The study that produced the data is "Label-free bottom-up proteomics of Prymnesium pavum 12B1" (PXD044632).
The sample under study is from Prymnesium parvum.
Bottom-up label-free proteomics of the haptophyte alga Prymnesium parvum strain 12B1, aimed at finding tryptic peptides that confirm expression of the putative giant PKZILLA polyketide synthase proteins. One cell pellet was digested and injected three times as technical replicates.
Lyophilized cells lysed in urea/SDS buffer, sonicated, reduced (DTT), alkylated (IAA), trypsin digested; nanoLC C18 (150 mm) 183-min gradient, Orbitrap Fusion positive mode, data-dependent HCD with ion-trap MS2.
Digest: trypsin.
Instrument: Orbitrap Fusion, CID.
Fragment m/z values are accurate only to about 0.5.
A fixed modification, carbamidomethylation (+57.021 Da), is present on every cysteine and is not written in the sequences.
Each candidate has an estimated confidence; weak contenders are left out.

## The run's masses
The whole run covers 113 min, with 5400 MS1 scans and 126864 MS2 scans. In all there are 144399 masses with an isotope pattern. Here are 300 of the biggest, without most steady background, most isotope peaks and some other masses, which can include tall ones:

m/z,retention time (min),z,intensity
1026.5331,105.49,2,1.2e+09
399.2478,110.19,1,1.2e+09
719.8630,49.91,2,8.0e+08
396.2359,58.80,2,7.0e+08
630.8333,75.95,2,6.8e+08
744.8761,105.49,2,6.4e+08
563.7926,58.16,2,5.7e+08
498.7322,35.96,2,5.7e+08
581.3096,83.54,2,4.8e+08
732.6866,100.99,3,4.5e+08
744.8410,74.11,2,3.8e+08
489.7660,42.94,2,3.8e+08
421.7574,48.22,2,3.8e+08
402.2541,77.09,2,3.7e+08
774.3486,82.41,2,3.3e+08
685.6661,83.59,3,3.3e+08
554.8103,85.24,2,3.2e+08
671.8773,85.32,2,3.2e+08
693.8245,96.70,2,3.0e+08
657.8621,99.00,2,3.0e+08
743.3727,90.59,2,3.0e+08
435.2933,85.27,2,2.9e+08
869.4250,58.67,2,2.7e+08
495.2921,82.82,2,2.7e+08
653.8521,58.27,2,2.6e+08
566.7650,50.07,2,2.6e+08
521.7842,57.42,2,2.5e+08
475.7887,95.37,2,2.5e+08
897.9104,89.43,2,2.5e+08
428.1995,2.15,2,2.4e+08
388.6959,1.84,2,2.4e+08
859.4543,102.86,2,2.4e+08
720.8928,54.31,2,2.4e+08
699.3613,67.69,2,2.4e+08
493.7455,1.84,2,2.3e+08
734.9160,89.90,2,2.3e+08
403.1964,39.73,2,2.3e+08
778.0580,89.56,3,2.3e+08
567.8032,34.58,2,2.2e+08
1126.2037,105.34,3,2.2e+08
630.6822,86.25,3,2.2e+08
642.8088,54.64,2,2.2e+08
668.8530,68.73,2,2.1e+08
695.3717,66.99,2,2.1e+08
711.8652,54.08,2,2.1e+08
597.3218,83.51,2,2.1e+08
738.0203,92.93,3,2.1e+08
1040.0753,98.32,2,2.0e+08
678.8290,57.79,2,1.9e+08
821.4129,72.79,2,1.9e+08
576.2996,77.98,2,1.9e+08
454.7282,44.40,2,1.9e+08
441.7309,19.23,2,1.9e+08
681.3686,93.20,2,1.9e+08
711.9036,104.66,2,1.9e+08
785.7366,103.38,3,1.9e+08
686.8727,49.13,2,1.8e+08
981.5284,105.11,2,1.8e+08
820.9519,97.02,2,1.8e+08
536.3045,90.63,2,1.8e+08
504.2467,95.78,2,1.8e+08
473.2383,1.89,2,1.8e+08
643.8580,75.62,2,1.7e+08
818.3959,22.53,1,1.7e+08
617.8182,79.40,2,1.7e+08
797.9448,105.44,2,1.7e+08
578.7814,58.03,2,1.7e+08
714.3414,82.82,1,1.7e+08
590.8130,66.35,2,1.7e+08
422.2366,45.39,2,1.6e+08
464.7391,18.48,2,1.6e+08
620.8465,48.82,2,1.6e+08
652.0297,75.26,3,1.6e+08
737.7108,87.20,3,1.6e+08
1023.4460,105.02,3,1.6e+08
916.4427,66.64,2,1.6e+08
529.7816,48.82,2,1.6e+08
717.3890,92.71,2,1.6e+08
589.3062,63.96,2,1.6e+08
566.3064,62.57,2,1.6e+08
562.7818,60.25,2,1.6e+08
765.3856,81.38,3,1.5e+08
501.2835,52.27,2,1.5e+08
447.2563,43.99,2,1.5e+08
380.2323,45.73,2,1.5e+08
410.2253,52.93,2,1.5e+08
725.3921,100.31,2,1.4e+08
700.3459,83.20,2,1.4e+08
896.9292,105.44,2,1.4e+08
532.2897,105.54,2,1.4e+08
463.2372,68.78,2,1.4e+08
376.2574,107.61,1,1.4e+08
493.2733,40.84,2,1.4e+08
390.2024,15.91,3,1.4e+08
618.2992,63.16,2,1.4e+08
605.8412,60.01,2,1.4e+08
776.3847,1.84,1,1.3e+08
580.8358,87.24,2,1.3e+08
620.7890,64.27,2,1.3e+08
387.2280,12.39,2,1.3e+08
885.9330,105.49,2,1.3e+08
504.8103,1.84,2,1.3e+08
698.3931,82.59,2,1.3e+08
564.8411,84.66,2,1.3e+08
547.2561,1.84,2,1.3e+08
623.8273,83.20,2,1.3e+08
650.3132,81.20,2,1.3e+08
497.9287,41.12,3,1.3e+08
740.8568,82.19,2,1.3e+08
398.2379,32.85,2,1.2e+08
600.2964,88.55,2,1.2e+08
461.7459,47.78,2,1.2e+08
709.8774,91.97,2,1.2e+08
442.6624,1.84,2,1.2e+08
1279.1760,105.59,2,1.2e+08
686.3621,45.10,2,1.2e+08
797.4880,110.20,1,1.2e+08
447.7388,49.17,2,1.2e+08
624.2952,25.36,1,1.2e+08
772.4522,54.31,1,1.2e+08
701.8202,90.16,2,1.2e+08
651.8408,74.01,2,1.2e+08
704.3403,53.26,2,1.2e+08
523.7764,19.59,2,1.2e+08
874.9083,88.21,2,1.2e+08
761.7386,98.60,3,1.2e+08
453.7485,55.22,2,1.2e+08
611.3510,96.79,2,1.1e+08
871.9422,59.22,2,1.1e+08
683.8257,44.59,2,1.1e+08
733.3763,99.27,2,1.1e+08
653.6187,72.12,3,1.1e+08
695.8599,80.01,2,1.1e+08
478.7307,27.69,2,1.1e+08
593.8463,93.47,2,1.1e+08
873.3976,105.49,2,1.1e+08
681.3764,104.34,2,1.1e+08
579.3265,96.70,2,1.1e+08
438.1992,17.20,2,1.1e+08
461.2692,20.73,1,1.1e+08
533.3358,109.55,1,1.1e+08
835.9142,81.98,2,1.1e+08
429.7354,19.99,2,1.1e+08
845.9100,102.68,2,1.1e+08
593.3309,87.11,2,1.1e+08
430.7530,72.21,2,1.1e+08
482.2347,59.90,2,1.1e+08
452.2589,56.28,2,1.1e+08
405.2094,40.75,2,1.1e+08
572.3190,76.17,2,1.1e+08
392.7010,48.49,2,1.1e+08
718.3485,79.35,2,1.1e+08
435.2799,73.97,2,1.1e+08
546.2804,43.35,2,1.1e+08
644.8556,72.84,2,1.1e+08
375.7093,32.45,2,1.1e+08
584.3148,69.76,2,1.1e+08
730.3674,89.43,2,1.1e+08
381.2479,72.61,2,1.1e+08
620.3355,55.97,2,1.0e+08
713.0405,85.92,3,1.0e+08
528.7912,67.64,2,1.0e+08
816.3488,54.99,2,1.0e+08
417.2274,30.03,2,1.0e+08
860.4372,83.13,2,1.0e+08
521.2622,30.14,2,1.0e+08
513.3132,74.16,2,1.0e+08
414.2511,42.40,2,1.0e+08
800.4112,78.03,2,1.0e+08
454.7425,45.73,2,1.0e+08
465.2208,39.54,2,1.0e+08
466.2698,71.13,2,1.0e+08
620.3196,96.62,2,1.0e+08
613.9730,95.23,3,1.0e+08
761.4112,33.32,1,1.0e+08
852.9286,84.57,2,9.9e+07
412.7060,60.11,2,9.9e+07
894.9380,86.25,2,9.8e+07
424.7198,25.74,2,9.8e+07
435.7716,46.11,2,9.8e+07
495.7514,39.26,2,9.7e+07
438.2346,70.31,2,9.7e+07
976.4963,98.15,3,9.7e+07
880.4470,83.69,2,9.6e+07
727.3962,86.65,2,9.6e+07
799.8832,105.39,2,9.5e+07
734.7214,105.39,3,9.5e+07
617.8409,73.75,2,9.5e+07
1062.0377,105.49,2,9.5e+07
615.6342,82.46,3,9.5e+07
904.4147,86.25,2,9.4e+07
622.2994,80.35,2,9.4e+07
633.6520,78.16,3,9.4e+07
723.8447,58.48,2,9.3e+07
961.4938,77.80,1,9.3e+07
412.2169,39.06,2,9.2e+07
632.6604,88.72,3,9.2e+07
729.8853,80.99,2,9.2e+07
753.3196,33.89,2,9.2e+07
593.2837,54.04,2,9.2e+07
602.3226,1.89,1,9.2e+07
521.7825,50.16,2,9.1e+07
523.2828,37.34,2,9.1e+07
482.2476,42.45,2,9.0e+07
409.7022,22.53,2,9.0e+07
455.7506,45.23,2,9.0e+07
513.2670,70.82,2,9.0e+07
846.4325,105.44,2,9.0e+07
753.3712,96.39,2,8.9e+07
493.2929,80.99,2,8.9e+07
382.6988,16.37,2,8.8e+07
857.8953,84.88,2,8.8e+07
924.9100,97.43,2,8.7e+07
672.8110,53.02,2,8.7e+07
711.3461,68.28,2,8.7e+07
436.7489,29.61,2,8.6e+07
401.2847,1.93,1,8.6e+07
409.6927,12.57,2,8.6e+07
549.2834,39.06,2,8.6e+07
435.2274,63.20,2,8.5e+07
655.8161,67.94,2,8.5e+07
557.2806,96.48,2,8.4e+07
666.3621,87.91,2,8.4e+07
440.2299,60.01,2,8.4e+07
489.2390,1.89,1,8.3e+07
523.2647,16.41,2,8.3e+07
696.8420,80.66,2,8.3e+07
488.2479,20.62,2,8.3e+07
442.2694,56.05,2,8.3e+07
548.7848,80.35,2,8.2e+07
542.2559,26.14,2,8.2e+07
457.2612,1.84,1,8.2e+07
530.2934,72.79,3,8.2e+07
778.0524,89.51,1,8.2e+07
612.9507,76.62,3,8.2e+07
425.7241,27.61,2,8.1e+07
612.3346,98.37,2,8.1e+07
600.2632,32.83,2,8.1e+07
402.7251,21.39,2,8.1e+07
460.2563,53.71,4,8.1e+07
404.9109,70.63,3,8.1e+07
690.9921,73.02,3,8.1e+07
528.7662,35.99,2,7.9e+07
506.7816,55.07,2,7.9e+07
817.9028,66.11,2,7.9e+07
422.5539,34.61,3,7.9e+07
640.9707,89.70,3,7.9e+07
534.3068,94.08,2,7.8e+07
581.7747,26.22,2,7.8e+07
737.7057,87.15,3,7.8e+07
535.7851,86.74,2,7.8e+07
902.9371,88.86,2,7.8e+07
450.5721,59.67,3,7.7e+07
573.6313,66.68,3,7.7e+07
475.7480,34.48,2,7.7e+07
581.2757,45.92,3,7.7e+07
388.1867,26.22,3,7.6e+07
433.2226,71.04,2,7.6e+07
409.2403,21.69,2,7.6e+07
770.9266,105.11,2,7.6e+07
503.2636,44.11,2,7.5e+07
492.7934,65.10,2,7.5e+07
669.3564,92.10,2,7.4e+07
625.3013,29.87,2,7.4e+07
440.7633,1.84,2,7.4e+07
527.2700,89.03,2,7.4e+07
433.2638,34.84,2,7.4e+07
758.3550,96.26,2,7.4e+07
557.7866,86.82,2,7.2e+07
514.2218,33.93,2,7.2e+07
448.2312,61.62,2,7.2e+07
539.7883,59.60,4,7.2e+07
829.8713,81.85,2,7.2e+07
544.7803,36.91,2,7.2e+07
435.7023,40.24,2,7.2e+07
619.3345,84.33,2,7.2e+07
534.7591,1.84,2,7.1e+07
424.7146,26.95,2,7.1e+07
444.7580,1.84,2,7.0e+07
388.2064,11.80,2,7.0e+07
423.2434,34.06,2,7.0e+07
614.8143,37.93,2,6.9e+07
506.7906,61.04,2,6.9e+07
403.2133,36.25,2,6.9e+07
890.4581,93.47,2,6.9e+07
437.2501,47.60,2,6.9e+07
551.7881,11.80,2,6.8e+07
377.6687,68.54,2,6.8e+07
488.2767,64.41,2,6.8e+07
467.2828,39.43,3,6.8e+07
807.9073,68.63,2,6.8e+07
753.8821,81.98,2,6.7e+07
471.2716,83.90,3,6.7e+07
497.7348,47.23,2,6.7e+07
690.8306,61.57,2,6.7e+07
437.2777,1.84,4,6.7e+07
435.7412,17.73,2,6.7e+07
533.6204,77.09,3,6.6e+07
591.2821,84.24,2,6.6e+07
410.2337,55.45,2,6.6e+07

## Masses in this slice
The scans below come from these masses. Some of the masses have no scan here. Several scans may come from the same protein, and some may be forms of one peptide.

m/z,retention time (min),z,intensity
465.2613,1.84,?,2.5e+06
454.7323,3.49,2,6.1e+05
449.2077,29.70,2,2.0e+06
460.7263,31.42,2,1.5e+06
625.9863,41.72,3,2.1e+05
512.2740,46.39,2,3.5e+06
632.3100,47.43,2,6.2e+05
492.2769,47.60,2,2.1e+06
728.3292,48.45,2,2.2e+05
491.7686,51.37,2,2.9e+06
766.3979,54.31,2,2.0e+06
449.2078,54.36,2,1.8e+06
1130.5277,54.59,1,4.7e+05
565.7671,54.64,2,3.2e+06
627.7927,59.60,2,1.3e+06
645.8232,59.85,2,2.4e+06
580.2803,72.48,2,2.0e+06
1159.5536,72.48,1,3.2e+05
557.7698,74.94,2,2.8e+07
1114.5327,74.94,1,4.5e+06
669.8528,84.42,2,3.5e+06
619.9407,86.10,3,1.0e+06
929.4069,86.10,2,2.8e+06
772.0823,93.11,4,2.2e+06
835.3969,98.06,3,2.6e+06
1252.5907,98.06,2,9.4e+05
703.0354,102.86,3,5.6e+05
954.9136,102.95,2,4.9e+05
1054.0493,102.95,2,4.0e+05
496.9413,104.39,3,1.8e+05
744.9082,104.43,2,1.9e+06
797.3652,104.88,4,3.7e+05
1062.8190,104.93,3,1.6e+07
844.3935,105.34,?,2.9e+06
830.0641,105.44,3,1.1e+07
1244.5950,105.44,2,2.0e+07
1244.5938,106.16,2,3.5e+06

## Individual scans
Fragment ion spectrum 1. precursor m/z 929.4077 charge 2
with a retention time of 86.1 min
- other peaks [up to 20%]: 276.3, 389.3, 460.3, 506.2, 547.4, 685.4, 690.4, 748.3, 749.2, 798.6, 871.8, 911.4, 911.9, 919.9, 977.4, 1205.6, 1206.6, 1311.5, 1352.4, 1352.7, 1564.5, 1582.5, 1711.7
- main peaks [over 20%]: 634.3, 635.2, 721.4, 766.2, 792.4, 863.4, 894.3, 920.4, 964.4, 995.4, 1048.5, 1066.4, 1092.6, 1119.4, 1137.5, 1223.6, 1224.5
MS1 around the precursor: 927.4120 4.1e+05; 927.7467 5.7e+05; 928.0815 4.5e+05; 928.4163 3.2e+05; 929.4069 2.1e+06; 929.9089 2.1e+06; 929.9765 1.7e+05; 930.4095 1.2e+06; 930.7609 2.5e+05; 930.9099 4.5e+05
Ion assignments: 276.3 (y2), 389.3 (y3), 460.3 (y4), 506.2 (b4), 547.4 (y5), 634.3 (y6), 721.4 (y7), 748.3 (b6-18), 766.2 (b6), 792.4 (y8), 798.6 (y15(2+)), 863.4 (y9), 871.8 (y16(2+)), 894.3 (b7), 920.4 (prec-18(2+)), 964.4 (y10), 977.4 (b8-18), 995.4 (b8), 1048.5 (b9-18), 1066.4 (b9), 1092.6 (y11), 1119.4 (b10-18), 1137.5 (b10), 1205.6 (y12-18), 1206.6 (y12-17 or b11-18), 1223.6 (y12), 1311.5 (b12), 1352.7 (y13), 1582.5 (b15), 1711.7 (b16)
Putative IDs:
1. DFDQEMQTAASSSALEK | 0.99

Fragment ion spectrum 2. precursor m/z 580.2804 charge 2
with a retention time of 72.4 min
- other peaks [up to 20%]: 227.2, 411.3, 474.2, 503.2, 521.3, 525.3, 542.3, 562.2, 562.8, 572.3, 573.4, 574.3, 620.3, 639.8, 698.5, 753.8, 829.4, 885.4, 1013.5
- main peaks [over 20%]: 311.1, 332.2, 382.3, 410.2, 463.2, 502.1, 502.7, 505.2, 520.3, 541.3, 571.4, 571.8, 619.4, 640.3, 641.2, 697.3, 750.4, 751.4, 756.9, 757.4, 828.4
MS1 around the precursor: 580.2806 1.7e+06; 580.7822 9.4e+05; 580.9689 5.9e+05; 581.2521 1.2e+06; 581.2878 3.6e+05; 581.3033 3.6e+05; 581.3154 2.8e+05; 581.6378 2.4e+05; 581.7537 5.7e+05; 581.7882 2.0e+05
Ion assignments: 311.1 (b3), 332.2 (y3), 382.3 (a4), 410.2 (b4), 411.3 (b4+i), 463.2 (y4), 502.1 (y10(2+)), 520.3 (y5), 521.3 (y5+i), 541.3 (b5), 542.3 (b5+i), 571.4 (prec-18(2+)), 619.4 (y6), 620.3 (y6+i), 640.3 (b6), 641.2 (b6+i), 697.3 (b7), 698.5 (b7+i), 750.4 (y7), 751.4 (y7+i), 828.4 (b8), 829.4 (b8+i), 885.4 (b9), 1013.5 (b10)
Putative IDs:
1. (+27.99)-QPGVMVGMGQK | 0.90

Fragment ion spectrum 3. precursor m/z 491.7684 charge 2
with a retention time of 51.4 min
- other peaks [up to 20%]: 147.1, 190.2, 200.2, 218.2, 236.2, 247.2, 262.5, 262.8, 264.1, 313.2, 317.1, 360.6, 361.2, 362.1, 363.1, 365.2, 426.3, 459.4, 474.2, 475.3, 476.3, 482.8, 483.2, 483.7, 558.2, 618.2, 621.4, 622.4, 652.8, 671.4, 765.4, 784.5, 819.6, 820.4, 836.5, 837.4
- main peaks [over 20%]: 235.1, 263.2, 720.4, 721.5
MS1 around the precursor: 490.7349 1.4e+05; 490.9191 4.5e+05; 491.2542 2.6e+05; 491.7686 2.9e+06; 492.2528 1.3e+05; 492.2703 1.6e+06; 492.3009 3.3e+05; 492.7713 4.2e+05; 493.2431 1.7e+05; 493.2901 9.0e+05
Ion assignments: 147.1 (y1), 200.2 (y2-18), 218.2 (y2), 235.1 (a2), 263.2 (b2), 362.1 (b3), 363.1 (b3+i), 365.2 (y3), 475.3 (y4-18), 476.3 (y4-17), 482.8 (prec-18(2+)), 621.4 (y5), 622.4 (y5+i), 720.4 (y6), 721.5 (y6+i), 765.4 (b6), 836.5 (b7), 837.4 (b7+i)
Putative IDs:
1. YVVQQFAK | 0.99

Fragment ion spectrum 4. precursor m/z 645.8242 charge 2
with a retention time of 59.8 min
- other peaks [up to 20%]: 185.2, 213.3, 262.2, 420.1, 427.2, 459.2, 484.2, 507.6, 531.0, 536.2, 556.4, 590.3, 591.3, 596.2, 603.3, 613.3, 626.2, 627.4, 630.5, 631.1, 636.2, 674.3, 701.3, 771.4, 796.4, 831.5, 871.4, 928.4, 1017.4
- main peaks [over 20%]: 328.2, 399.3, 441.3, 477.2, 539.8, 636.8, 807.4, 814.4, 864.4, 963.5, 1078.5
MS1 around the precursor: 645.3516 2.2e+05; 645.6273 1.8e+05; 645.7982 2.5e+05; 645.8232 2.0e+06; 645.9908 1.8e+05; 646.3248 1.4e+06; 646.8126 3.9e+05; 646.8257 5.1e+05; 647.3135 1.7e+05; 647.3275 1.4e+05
Ion assignments: 185.2 (a2), 213.3 (b2), 262.2 (y2), 328.2 (b3), 399.3 (a4), 420.1 (y4), 427.2 (b4), 459.2 (y5-18), 477.2 (y5), 484.2 (b5), 539.8 (y11(2+)), 590.3 (y6), 596.2 (y12(2+)), 626.2 (b6-18), 630.5 (y7-17), 636.8 (prec-18(2+)), 701.3 (b7), 796.4 (b8-18), 807.4 (y8), 814.4 (b8), 864.4 (y9), 871.4 (b9), 928.4 (b10), 963.5 (y10), 1078.5 (y11)
Putative IDs:
1. VLDVGCGIGGTSR | 0.99

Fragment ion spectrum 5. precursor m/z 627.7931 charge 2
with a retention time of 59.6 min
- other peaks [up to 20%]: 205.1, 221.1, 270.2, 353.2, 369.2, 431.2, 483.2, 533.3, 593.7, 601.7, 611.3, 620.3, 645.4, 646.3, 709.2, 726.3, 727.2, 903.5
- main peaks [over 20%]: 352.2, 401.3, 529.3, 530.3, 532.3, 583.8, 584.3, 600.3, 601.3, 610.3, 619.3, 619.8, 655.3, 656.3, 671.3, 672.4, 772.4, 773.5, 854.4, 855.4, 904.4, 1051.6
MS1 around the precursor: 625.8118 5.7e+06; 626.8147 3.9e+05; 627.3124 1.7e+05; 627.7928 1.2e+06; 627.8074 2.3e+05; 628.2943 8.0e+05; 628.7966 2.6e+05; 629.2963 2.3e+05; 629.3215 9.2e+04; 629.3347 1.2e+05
Ion assignments: 205.1 (y2), 221.1 (b2), 352.2 (b3), 401.3 (y4), 483.2 (b4), 529.3 (y5), 584.3 (b5), 600.3 (y6), 655.3 (b6), 671.3 (y7), 726.3 (b7), 772.4 (y8), 854.4 (b8), 903.5 (y9)
Putative IDs:
1. YGMMTAAKPVDA | 0.99

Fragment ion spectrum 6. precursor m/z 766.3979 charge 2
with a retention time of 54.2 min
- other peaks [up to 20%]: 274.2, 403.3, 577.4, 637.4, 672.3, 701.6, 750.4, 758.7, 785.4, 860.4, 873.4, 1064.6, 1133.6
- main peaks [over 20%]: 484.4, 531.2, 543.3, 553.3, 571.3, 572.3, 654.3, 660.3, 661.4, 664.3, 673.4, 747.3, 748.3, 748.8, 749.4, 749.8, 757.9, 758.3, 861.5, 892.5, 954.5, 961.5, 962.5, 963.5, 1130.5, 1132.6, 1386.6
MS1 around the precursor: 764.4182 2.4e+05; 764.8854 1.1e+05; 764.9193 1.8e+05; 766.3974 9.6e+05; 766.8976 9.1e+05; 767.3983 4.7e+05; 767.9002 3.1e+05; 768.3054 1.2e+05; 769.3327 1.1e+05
Ion assignments: 403.3 (y3), 531.2 (y4), 543.3 (a6), 553.3 (b6-18), 571.3 (b6), 654.3 (b7-18), 660.3 (y5), 672.3 (b7), 747.3 (y6), 758.3 (prec-17(2+)), 785.4 (b8), 860.4 (y7), 961.5 (y8)
Putative IDs:
1. AEVTGITISEQQQK | 0.90

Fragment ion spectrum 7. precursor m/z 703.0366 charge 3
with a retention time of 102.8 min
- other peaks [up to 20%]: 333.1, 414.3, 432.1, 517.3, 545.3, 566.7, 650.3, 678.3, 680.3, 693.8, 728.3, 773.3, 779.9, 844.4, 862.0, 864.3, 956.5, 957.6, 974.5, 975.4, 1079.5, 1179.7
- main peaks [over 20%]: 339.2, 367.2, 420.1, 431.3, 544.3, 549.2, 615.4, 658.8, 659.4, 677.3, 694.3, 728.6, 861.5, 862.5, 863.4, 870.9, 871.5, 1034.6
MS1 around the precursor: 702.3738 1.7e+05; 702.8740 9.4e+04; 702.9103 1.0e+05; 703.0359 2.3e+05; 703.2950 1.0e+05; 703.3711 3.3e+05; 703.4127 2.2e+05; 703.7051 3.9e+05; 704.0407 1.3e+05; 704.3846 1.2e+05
Ion assignments: 333.1 (y3), 367.2 (b4), 420.1 (y4), 517.3 (b10(2+)), 549.2 (y5), 566.7 (b11(2+)), 658.8 (b13(2+)), 773.3 (y7-18), 779.9 (b15(2+)), 844.4 (b16(2+) or y8-18), 862.0 (y16-18(2+)), 862.5 (y8), 863.4 (y8+i), 870.9 (y16(2+)), 975.4 (y9)
Putative IDs:
1. GPLVPGQQQQVLAELESDAK | 0.90

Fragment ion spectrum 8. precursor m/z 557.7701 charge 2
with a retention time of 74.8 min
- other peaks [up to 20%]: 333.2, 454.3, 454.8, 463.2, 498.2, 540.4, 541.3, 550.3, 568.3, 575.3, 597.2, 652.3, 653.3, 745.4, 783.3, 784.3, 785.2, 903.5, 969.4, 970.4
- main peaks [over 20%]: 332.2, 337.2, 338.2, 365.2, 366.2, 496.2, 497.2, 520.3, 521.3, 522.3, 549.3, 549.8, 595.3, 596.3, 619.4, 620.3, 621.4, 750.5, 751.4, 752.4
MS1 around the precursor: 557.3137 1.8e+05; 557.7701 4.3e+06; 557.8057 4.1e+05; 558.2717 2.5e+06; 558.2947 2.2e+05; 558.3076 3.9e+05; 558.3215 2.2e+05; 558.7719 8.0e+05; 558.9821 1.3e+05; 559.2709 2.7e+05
Relative to scan 2, this peptide measures about 45.02 Da lighter. Recurring here: scan 2's y3, y4, y5, y6 and y7. Shifted by that mass: scan 2's b4 to 365.2, b5 to 496.2, b6 to 595.3, b7 to 652.3, b8 to 783.3.
Ion assignments: 332.2 (y3), 337.2 (a4), 365.2 (b4), 463.2 (y4), 496.2 (b5), 520.3 (y5), 595.3 (b6), 619.4 (y6), 652.3 (b7), 750.5 (y7), 783.3 (b8)
Putative IDs:
1. (-17.03)-QPGVMVGMGQK | 0.99

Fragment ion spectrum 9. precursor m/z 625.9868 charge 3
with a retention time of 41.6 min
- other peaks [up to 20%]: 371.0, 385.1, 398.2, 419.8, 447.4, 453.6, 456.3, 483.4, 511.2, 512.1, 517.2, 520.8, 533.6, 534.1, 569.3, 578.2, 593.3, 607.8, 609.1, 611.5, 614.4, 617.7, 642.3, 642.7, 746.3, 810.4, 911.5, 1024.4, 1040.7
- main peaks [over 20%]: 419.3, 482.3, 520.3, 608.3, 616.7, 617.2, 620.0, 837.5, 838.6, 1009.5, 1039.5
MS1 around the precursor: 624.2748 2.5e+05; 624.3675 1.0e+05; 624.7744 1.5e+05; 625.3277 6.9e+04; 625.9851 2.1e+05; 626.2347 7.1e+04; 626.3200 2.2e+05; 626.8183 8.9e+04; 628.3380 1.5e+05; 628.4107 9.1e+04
Ion assignments: 419.3 (y7(2+)), 447.4 (b9-18(2+)), 456.3 (b9(2+)), 482.3 (y4), 511.2 (b10-18(2+)), 520.3 (b10(2+)), 534.1 (y9(2+)), 569.3 (y10(2+) or b11(2+)), 593.3 (y5-18), 611.5 (y5), 614.4 (a6), 620.0 (prec-18(3+)), 642.3 (b6), 746.3 (b14(2+)), 810.4 (b8), 837.5 (y7), 838.6 (y7+i), 911.5 (b9), 1039.5 (b10), 1040.7 (b10+i)
Putative IDs:
1. ARPSTEPATQPEEPPLR | 0.99

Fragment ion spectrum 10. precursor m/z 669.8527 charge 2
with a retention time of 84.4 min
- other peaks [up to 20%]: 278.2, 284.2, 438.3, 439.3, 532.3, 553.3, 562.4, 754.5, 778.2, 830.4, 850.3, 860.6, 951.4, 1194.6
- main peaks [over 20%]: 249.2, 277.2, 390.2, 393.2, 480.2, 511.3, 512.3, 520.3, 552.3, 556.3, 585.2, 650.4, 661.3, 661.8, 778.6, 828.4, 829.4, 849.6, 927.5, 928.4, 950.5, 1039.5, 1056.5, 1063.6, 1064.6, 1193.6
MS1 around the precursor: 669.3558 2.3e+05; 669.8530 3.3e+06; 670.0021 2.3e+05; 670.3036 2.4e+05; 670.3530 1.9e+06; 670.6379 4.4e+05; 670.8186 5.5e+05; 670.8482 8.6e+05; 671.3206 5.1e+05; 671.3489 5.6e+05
Ion assignments: 284.2 (b3), 438.3 (y3), 511.3 (b5), 552.3 (y4), 585.2 (y9(2+)), 661.8 (prec-17(2+)), 828.4 (y6), 927.5 (y7)
Putative IDs:
1. AVLQVFENYQK | 0.99

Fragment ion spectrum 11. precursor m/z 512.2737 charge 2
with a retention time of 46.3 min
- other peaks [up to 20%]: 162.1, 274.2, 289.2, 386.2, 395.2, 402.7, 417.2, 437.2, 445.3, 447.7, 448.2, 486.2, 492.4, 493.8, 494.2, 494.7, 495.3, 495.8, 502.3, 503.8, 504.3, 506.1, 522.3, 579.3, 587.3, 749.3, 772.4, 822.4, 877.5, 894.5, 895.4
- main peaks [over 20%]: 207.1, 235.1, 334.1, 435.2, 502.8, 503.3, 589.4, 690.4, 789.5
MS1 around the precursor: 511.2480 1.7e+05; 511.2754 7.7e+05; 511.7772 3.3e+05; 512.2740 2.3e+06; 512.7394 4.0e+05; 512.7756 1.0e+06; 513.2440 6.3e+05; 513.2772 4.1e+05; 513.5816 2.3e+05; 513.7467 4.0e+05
Ion assignments: 207.1 (a2), 235.1 (b2), 334.1 (b3), 386.2 (y8-18(2+)), 395.2 (y8(2+)), 417.2 (b4-18), 435.2 (b4), 445.3 (y4), 494.2 (a5), 502.3 (y5), 503.3 (prec-18(2+)), 522.3 (b5), 579.3 (b6), 589.4 (y6), 690.4 (y7), 749.3 (b8), 772.4 (y8-17), 789.5 (y8), 877.5 (b9)
Putative IDs:
1. SFVTSGGLQK | 0.99

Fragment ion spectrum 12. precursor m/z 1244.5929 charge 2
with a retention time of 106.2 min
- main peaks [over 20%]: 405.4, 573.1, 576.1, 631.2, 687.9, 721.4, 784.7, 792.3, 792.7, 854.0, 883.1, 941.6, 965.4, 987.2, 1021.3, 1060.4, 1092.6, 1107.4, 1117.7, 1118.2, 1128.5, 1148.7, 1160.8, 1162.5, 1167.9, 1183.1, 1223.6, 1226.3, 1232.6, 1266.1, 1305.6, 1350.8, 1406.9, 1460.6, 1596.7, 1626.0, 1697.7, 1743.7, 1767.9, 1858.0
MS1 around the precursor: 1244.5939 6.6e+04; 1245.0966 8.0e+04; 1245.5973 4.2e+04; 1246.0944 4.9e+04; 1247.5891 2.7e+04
Relative to scan 1, the neutral mass is about 630.37 Da heavier. Recurring here: that scan's y7, y8, y11 and y12. Moved by the same mass: that scan's b8 to 1626.0 (b14 here), b10 to 1767.9 (b16 here).
Ion assignments: 631.2 (b6), 721.4 (y7), 792.3 (y8), 1092.6 (y11), 1223.6 (y12), 1626.0 (b14), 1767.9 (b16), 1858.0 (y17)
Putative IDs:
1. LAYVALDFDQEMQTAASSSALEK | 0.90

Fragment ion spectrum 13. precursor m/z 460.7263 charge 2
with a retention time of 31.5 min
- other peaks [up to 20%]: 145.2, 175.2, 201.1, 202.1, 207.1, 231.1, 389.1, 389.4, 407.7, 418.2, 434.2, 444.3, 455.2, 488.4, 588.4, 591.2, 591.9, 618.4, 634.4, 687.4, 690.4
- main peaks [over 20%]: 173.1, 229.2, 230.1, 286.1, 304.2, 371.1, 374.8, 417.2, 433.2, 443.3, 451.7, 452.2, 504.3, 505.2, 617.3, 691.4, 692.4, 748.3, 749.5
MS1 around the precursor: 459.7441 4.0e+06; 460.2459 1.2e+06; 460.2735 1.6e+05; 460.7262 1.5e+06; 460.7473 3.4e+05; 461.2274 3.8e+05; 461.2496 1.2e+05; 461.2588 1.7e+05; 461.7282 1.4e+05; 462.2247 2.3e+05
Ion assignments: 145.2 (a2), 173.1 (b2), 175.2 (y1), 286.1 (b3-18), 304.2 (b3 or y2), 374.8 (y6(2+)), 417.2 (b4), 418.2 (b4+i), 433.2 (y3), 451.7 (prec-18(2+)), 488.4 (b5), 504.3 (y4), 505.2 (y4+i), 617.3 (y5), 618.4 (y5+i), 748.3 (y6)
Putative IDs:
1. ATMLAEER | 0.99

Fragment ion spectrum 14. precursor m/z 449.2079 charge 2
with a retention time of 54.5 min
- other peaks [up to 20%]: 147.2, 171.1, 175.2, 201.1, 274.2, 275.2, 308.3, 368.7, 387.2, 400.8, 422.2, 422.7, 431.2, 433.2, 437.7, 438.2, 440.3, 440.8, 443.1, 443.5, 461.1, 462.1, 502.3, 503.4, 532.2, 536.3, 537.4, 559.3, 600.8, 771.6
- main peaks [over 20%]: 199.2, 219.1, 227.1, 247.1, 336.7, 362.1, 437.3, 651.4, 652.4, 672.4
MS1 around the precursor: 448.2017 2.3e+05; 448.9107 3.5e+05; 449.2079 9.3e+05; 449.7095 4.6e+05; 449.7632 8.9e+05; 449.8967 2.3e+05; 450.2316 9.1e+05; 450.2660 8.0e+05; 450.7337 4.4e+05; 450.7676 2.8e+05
Ion assignments: 175.2 (y1), 219.1 (a2), 247.1 (b2), 274.2 (y2), 362.1 (b3), 433.2 (a4), 437.3 (y3), 440.3 (prec-18(2+)), 443.1 (b4-18), 461.1 (b4), 462.1 (b4+i), 536.3 (y4), 537.4 (y4+i), 651.4 (y5), 652.4 (y5+i)
Putative IDs:
1. DMDVYVR | 0.99

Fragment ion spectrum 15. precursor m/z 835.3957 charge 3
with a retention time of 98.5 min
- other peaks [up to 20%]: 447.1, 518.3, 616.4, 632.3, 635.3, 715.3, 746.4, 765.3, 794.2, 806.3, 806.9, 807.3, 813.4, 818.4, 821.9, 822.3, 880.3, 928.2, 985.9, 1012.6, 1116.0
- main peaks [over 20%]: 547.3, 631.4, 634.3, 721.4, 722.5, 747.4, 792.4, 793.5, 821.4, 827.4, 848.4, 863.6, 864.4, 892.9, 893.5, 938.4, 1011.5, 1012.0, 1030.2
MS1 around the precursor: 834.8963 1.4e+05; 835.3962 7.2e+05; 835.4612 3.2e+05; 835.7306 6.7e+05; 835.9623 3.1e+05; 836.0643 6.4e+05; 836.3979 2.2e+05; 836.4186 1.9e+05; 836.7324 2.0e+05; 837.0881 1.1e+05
Relative to scan 12, the neutral mass is about 15.99 Da heavier. Recurring here: scan 12's b6, y7 and y8.
Ion assignments: 447.1 (b4 or b8(2+)), 518.3 (b5), 547.3 (y5), 616.4 (y6-18), 631.4 (b6), 632.3 (b6+i), 634.3 (y6), 635.3 (y6+i), 721.4 (y7), 722.5 (y7+i), 746.4 (b7), 792.4 (y8), 793.5 (y8+i), 806.3 (y15(2+)), 821.4 (b14(2+)), 892.9 (b16(2+)), 893.5 (b8)
Putative IDs:
1. LAYVALDFDQEM(+15.99)QTAASSSALEK | 0.90

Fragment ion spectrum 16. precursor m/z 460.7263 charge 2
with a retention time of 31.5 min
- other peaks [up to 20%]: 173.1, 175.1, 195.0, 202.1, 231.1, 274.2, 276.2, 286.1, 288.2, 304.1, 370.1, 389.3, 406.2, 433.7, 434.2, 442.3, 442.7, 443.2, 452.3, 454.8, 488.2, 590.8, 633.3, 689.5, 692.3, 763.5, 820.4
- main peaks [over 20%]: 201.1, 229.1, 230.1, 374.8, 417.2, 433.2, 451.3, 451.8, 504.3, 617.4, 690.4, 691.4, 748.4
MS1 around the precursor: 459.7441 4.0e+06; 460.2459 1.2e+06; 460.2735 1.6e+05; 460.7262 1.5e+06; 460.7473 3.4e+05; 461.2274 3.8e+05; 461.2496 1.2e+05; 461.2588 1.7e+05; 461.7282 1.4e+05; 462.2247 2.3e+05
The same precursor as scan 13 and at about the same time. Recurring here: scan 13's b4, b5, y1, y3, y4, y5, y6 and y6(2+).
Ion assignments: 173.1 (b2), 175.1 (y1), 276.2 (a3), 286.1 (b3-18 or y2-18), 304.1 (b3 or y2), 374.8 (y6(2+)), 389.3 (a4), 417.2 (b4), 433.2 (y3), 451.3 (prec-18(2+)), 488.2 (b5), 504.3 (y4), 617.4 (y5), 748.4 (y6)
Putative IDs:
1. ATMLAEER | 0.99

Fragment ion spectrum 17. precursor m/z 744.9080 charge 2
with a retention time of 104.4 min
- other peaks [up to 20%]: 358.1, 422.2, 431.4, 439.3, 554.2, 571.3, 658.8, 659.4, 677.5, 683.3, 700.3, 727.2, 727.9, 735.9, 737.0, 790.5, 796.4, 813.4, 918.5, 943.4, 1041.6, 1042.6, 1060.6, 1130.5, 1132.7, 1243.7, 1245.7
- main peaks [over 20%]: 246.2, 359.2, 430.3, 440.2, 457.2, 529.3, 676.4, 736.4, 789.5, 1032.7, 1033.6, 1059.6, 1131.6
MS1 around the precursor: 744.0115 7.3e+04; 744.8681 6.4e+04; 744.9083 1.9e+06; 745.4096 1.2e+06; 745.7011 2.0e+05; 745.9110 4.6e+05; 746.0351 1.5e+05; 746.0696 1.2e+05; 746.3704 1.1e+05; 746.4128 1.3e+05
Ion assignments: 246.2 (y2), 358.1 (b4), 359.2 (y3), 430.3 (y4), 431.4 (y4+i), 439.3 (b5-18), 440.2 (b5-17), 457.2 (b5), 529.3 (y5), 554.2 (b6-17), 571.3 (b6), 658.8 (y12(2+)), 676.4 (y6), 677.5 (y6+i), 683.3 (b7-17), 700.3 (b7), 736.4 (prec-18(2+)), 789.5 (y7), 790.5 (y7+i), 796.4 (b8-17), 813.4 (b8), 918.5 (y8), 943.4 (b9-17), 1032.7 (y9), 1033.6 (y9+i), 1041.6 (b10-18), 1042.6 (b10-17), 1059.6 (b10), 1060.6 (b10+i), 1130.5 (b11), 1131.6 (y10), 1132.7 (y10+i), 1243.7 (b12), 1245.7 (y11)
Putative IDs:
1. TAANVNELFVAIAR | 0.99

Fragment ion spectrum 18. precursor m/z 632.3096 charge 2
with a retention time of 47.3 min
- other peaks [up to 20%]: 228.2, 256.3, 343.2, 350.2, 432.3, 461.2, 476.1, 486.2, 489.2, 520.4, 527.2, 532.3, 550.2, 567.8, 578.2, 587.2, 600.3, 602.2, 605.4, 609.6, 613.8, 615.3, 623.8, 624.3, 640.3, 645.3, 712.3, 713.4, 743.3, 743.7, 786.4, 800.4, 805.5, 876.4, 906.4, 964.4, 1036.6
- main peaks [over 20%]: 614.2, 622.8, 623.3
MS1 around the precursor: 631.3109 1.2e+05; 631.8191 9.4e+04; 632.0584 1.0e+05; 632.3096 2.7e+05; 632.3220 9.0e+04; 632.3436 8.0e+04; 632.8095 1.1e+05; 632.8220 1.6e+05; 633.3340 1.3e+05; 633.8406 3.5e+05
Ion assignments: 228.2 (b2), 461.2 (y4), 532.3 (y5), 602.2 (b5-17), 623.3 (prec-18(2+)), 645.3 (y6), 786.4 (b7-17), 805.5 (y7), 876.4 (y8), 1036.6 (y9)
Putative IDs:
1. QVCACLAQVSK | 0.99

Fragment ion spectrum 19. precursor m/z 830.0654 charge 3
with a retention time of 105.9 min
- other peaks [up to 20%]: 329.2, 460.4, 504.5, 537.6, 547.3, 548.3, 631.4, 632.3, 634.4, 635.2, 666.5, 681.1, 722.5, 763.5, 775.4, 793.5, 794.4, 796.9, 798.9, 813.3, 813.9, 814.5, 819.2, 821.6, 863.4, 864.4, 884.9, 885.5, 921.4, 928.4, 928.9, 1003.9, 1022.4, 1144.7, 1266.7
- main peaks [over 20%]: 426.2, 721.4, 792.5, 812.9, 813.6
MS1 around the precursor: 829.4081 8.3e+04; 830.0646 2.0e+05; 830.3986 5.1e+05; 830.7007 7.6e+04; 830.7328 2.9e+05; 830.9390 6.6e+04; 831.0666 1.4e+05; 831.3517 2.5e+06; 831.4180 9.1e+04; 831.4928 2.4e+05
Same neutral mass as scan 12, in a different charge state and at about the same time. Shared peaks include that scan's b6, y7 and y8.
Ion assignments: 460.4 (y4), 547.3 (y5), 631.4 (b6), 634.4 (y6), 721.4 (y7), 722.5 (y7+i), 775.4 (y8-17), 792.5 (y8), 793.5 (y8+i), 813.6 (b14(2+))
Putative IDs:
1. LAYVALDFDQEMQTAASSSALEK | 0.90

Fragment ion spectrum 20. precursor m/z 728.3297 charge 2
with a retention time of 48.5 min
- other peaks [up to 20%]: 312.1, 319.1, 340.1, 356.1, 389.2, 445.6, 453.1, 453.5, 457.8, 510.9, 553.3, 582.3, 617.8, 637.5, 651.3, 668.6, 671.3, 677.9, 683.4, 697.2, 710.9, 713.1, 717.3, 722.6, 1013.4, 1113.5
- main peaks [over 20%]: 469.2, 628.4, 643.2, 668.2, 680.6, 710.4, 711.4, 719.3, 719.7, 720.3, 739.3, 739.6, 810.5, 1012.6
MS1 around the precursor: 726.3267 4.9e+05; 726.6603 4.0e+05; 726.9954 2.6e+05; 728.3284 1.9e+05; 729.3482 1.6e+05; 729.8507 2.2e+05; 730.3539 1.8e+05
Ion assignments: 319.1 (y3), 553.3 (y5), 643.2 (y13(2+)), 651.3 (y6-17), 668.2 (y6), 717.3 (b8), 719.3 (prec-18(2+)), 739.3 (y7), 810.5 (y8), 1012.6 (y10), 1113.5 (y11)
Putative IDs:
1. AVDGTDSAADSFATK | 0.99

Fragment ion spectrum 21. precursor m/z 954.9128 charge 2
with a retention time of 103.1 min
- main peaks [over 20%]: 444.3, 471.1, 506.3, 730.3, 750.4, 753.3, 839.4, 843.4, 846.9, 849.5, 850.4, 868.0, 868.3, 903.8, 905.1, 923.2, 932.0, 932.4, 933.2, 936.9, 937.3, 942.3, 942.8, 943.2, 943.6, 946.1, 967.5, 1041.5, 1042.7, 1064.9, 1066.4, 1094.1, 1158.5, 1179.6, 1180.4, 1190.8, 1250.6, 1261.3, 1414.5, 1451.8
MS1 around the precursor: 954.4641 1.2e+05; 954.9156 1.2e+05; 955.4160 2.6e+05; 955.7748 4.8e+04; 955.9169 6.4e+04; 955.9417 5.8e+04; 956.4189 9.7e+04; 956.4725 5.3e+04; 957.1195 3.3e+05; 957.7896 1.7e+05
Ion assignments: 471.1 (b4-18), 730.3 (b7), 753.3 (y7), 843.4 (b8), 868.3 (y8), 942.3 (b9), 946.1 (prec-18(2+)), 967.5 (y9), 1041.5 (b10), 1066.4 (y10), 1179.6 (y11), 1250.6 (y12), 1414.5 (b14)
Putative IDs:
1. (+27.99)-SDEEVAALVVDNGSGMCK | 0.35

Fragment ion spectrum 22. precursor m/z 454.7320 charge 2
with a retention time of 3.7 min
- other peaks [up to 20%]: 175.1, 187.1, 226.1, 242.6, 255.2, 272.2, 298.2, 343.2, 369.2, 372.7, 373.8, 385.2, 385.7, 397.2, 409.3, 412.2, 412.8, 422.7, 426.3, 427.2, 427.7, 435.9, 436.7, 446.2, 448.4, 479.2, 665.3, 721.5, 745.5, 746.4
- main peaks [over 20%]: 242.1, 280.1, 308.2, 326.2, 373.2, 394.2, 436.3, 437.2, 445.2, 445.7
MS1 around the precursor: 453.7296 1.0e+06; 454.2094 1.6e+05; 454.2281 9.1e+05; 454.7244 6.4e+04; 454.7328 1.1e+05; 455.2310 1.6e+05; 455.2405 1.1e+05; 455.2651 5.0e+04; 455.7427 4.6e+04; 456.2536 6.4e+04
Ion assignments: 187.1 (b2), 226.1 (b3-18), 445.7 (prec-18(2+)), 665.3 (y5)
Putative IDs:
1. EGGKSM(+15.99)RK | 0.90

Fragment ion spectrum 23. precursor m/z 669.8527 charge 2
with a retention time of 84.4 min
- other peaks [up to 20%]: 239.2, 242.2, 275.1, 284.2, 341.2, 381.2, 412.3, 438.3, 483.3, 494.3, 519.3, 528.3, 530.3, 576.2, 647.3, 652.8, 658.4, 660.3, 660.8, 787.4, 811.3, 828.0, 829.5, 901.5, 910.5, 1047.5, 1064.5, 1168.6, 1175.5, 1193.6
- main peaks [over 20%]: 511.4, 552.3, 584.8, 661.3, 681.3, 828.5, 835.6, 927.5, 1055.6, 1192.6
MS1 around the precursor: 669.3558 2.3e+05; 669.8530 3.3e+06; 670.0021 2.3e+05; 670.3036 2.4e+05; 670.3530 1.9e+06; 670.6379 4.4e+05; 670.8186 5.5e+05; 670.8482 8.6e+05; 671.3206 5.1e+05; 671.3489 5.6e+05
Same precursor as scan 10 and at about the same time. Recurring here: that scan's b3, b5, y3, y4, y6, y7 and y9(2+).
Ion assignments: 275.1 (y2), 284.2 (b3), 341.2 (y5(2+)), 412.3 (b4), 438.3 (y3), 483.3 (a5), 494.3 (b5-17), 511.4 (b5), 519.3 (y8-18(2+)), 528.3 (y8(2+)), 552.3 (y4), 584.8 (y9(2+)), 658.4 (b6), 660.8 (prec-18(2+)), 681.3 (y5), 787.4 (b7), 811.3 (y6-17), 828.5 (y6), 829.5 (y6+i), 901.5 (b8), 910.5 (y7-17), 927.5 (y7), 1047.5 (b9-17), 1055.6 (y8), 1064.5 (b9), 1168.6 (y9), 1175.5 (b10-17), 1192.6 (b10), 1193.6 (b10+i)
Putative IDs:
1. AVLQVFENYQK | 0.99

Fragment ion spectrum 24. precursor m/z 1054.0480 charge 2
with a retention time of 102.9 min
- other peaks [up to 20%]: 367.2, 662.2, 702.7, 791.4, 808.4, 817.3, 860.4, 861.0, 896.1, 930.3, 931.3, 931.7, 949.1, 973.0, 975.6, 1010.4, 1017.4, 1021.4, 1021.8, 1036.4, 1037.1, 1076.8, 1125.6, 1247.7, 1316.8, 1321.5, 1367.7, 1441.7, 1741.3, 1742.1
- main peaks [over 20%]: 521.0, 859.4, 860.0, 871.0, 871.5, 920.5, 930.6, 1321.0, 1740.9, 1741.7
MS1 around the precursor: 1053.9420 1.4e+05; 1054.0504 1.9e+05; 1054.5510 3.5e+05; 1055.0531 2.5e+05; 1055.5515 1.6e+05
Same neutral mass as scan 7, in a different charge state and at about the same time. Recurring here: scan 7's b4, y9 and y16(2+).
Ion assignments: 367.2 (b4), 662.2 (y6), 791.4 (y7), 871.0 (y16(2+)), 920.5 (y17(2+)), 975.6 (y9), 1316.8 (b13), 1441.7 (y13-17), 1740.9 (y16)
Putative IDs:
1. GPLVPGQQQQVLAELESDAK | 0.90

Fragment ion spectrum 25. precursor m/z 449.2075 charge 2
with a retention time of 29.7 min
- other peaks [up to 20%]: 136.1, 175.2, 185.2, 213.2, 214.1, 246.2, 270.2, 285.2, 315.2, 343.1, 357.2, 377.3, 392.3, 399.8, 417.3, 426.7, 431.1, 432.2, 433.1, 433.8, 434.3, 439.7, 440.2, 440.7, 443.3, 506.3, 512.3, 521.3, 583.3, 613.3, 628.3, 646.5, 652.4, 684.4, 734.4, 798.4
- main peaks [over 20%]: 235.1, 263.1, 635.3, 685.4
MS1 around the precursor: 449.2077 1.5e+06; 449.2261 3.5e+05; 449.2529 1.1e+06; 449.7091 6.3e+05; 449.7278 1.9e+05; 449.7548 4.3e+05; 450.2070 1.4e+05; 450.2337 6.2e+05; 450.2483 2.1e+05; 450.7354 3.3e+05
Ion assignments: 175.2 (y1), 235.1 (a2), 246.2 (y2), 263.1 (b2), 377.3 (y3), 392.3 (b3), 440.2 (prec-18(2+)), 506.3 (y4), 521.3 (b4), 635.3 (y5), 652.4 (b5), 734.4 (y6)
Putative IDs:
1. YVEEMAR | 0.99

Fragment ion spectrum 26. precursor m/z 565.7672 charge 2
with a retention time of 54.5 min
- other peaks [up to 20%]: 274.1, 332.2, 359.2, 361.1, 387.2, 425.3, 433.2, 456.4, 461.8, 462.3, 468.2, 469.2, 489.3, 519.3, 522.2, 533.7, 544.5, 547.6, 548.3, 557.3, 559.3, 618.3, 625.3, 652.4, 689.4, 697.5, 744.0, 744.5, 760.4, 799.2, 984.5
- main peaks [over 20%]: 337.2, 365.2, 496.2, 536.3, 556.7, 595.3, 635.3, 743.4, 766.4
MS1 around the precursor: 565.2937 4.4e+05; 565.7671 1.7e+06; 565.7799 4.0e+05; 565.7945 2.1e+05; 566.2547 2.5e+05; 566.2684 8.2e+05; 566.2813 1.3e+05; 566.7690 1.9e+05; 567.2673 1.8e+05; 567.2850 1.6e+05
Compared with scan 8, this peptide measures about 15.99 Da heavier. The peaks in common include that scan's b4, b5, b6, b7 and y3. Shifted by that mass: scan 8's b8 to 799.2, y5 to 536.3, y6 to 635.3, y7 to 766.4.
Ion assignments: 332.2 (y3), 337.2 (a4), 365.2 (b4), 433.2 (y8(2+)), 461.8 (y9(2+)), 468.2 (a5), 496.2 (b5), 519.3 (y5-17), 536.3 (y5), 556.7 (prec-18(2+)), 595.3 (b6), 618.3 (y6-17), 635.3 (y6), 652.4 (b7), 766.4 (y7), 799.2 (b8), 984.5 (b10)
Putative IDs:
1. (-17.03)-QPGVMVGM(+15.99)GQK | 0.99

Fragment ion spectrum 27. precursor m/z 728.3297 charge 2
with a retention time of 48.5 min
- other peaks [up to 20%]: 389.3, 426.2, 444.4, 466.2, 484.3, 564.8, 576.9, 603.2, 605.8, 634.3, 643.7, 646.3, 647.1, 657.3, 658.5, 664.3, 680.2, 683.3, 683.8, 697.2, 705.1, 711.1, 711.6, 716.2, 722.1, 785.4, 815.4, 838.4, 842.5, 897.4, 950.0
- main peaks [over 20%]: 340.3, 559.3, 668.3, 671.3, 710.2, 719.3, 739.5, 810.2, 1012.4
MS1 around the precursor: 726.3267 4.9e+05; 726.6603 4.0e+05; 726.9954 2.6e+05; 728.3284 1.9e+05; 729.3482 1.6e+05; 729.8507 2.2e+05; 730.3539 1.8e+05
The same precursor as scan 20 and at about the same time. The peaks in common include that scan's y6, y7, y8 and y10.
Ion assignments: 426.2 (b5-18), 466.2 (y4), 559.3 (b6), 646.3 (b7), 668.3 (y6), 719.3 (prec-18(2+)), 739.5 (y7), 810.2 (y8), 897.4 (y9), 1012.4 (y10)
Putative IDs:
1. AVDGTDSAADSFATK | 0.99

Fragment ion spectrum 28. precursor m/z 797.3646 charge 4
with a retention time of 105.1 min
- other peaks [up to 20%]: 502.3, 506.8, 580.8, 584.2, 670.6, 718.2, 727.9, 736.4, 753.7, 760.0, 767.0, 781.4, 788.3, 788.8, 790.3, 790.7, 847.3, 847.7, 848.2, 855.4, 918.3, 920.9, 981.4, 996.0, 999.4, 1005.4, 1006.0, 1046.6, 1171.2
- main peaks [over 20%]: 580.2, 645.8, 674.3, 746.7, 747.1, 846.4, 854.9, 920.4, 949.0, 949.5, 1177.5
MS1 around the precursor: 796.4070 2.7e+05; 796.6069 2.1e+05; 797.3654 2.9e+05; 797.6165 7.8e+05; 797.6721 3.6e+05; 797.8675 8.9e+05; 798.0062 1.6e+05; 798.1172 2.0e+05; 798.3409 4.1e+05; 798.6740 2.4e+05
Ion assignments: 645.8 (b11(2+)), 674.3 (b12(2+)), 718.2 (b6), 747.1 (y13(2+)), 781.4 (y21(3+) or y14-18(2+)), 790.7 (y14(2+)), 846.4 (b7), 847.3 (b7+i), 847.7 (b15(2+)), 854.9 (y15(2+)), 920.4 (y16(2+)), 949.0 (y17(2+)), 1005.4 (y18(2+)), 1171.2 (y21(2+)), 1177.5 (b10)
Putative IDs:
1. CPEALFQPSFLGMESPGVHETTYNSIM(+15.99)K | 0.90

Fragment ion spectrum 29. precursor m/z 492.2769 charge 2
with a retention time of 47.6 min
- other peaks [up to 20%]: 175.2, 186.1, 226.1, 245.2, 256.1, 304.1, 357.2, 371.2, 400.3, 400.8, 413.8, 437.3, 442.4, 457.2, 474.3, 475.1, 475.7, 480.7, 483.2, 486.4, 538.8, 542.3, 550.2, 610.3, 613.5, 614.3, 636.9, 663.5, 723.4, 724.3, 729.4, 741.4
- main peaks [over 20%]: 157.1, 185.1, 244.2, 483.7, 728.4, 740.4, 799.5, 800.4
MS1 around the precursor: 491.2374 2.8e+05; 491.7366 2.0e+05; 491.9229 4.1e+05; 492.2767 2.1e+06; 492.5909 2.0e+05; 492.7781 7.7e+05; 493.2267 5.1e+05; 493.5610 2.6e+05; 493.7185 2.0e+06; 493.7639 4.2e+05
Ion assignments: 157.1 (a2), 185.1 (b2), 226.1 (y2-18), 244.2 (y2), 256.1 (b3), 357.2 (y3), 371.2 (b4), 400.3 (y8(2+)), 442.4 (b5), 483.2 (prec-18(2+)), 542.3 (y5), 610.3 (b7-17), 613.5 (y6), 614.3 (y6+i), 723.4 (b8-17), 724.3 (b8-17+i), 728.4 (y7), 729.4 (y7+i), 740.4 (b8), 741.4 (b8+i), 799.5 (y8), 800.4 (y8+i)
Putative IDs:
1. ALADANALPK | 0.99

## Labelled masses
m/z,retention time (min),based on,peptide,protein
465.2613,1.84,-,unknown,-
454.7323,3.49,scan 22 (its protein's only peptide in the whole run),EGGKSM(+15.99)RK,Uncharacterized protein (A0AB34JES9) (rests on one peptide)
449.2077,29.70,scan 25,YVEEMAR,Methyltransferase domain-containing protein (A0AB34JU75)
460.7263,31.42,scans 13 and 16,ATMLAEER,Methyltransferase domain-containing protein (A0AB34JU75)
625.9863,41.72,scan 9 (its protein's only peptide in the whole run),ARPSTEPATQPEEPPLR,Uncharacterized protein (A0AB34IZD0) (rests on one peptide)
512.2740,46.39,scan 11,SFVTSGGLQK,Sperm-associated antigen 6 (A0AB34JKE8)
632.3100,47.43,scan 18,QVCACLAQVSK,Sperm-associated antigen 6 (A0AB34JKE8)
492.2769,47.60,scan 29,ALADANALPK,Sperm-associated antigen 6 (A0AB34JKE8)
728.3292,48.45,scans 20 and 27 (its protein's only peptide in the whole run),AVDGTDSAADSFATK,PDZ domain-containing protein (A0AB34K6E5) (rests on one peptide)
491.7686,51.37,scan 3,YVVQQFAK,Sperm-associated antigen 6 (A0AB34JKE8)
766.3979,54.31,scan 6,AEVTGITISEQQQK,Methyltransferase domain-containing protein (A0AB34JU75)
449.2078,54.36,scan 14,DMDVYVR,Sperm-associated antigen 6 (A0AB34JKE8)
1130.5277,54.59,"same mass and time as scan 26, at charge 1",(-17.03)-QPGVMVGM(+15.99)GQK,Actin (A0AB34JCJ1)
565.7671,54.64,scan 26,(-17.03)-QPGVMVGM(+15.99)GQK,Actin (A0AB34JCJ1)
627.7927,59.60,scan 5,YGMMTAAKPVDA,Methyltransferase domain-containing protein (A0AB34JU75)
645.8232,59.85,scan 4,VLDVGCGIGGTSR,Methyltransferase domain-containing protein (A0AB34JU75)
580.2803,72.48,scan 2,(+27.99)-QPGVMVGMGQK,Actin (A0AB34JCJ1)
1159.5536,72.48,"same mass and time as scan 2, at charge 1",(+27.99)-QPGVMVGMGQK,Actin (A0AB34JCJ1)
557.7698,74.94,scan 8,(-17.03)-QPGVMVGMGQK,Actin (A0AB34JCJ1)
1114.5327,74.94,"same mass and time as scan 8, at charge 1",(-17.03)-QPGVMVGMGQK,Actin (A0AB34JCJ1)
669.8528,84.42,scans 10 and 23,AVLQVFENYQK,Sperm-associated antigen 6 (A0AB34JKE8)
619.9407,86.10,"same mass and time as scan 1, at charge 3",DFDQEMQTAASSSALEK,Actin (A0AB34JCJ1)
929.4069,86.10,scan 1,DFDQEMQTAASSSALEK,Actin (A0AB34JCJ1)
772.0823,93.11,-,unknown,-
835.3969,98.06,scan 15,LAYVALDFDQEM(+15.99)QTAASSSALEK,Actin (A0AB34JCJ1)
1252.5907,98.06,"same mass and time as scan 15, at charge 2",LAYVALDFDQEM(+15.99)QTAASSSALEK,Actin (A0AB34JCJ1)
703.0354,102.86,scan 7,GPLVPGQQQQVLAELESDAK,CCR4-NOT transcription complex subunit 11 (A0AB34JSM8)
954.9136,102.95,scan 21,(+27.99)-SDEEVAALVVDNGSGMCK (only a guess),"Actin (A0AB34JCJ1), if the peptide is right"
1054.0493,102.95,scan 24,GPLVPGQQQQVLAELESDAK,CCR4-NOT transcription complex subunit 11 (A0AB34JSM8)
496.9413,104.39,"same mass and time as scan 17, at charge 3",TAANVNELFVAIAR,Uncharacterized protein (A0AB34I8R4)
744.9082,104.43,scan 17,TAANVNELFVAIAR,Uncharacterized protein (A0AB34I8R4)
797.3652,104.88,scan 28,CPEALFQPSFLGMESPGVHETTYNSIM(+15.99)K,Actin (A0AB34JCJ1)
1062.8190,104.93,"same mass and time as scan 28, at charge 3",CPEALFQPSFLGMESPGVHETTYNSIM(+15.99)K,Actin (A0AB34JCJ1)
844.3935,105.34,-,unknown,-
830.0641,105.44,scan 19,LAYVALDFDQEMQTAASSSALEK,Actin (A0AB34JCJ1)
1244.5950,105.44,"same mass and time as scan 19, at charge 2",LAYVALDFDQEMQTAASSSALEK,Actin (A0AB34JCJ1)
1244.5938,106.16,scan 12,LAYVALDFDQEMQTAASSSALEK,Actin (A0AB34JCJ1)

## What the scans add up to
- Scans 1, 2, 8, 12, 15, 19, 26 and 28: 4 peptides of Actin (AB1Y20_008136, A0AB34JCJ1). These scans cover residues 41-51, 217-239 and 258-285 of its 376 residues. Scan 21 may belong here too.
- Scans 3, 10, 11, 14, 18, 23 and 29: 6 peptides of Sperm-associated antigen 6 (AB1Y20_022743, A0AB34JKE8). These scans cover residues 3-13, 226-236, 260-266, 371-380, 429-436 and 447-456 of its 506 residues.
- Scans 4, 5, 6, 13, 16 and 25: 5 peptides of Methyltransferase domain-containing protein (AB1Y20_019282, A0AB34JU75). These scans cover residues 166-178, 187-200, 202-209, 249-255 and 374-385 of its 385 residues.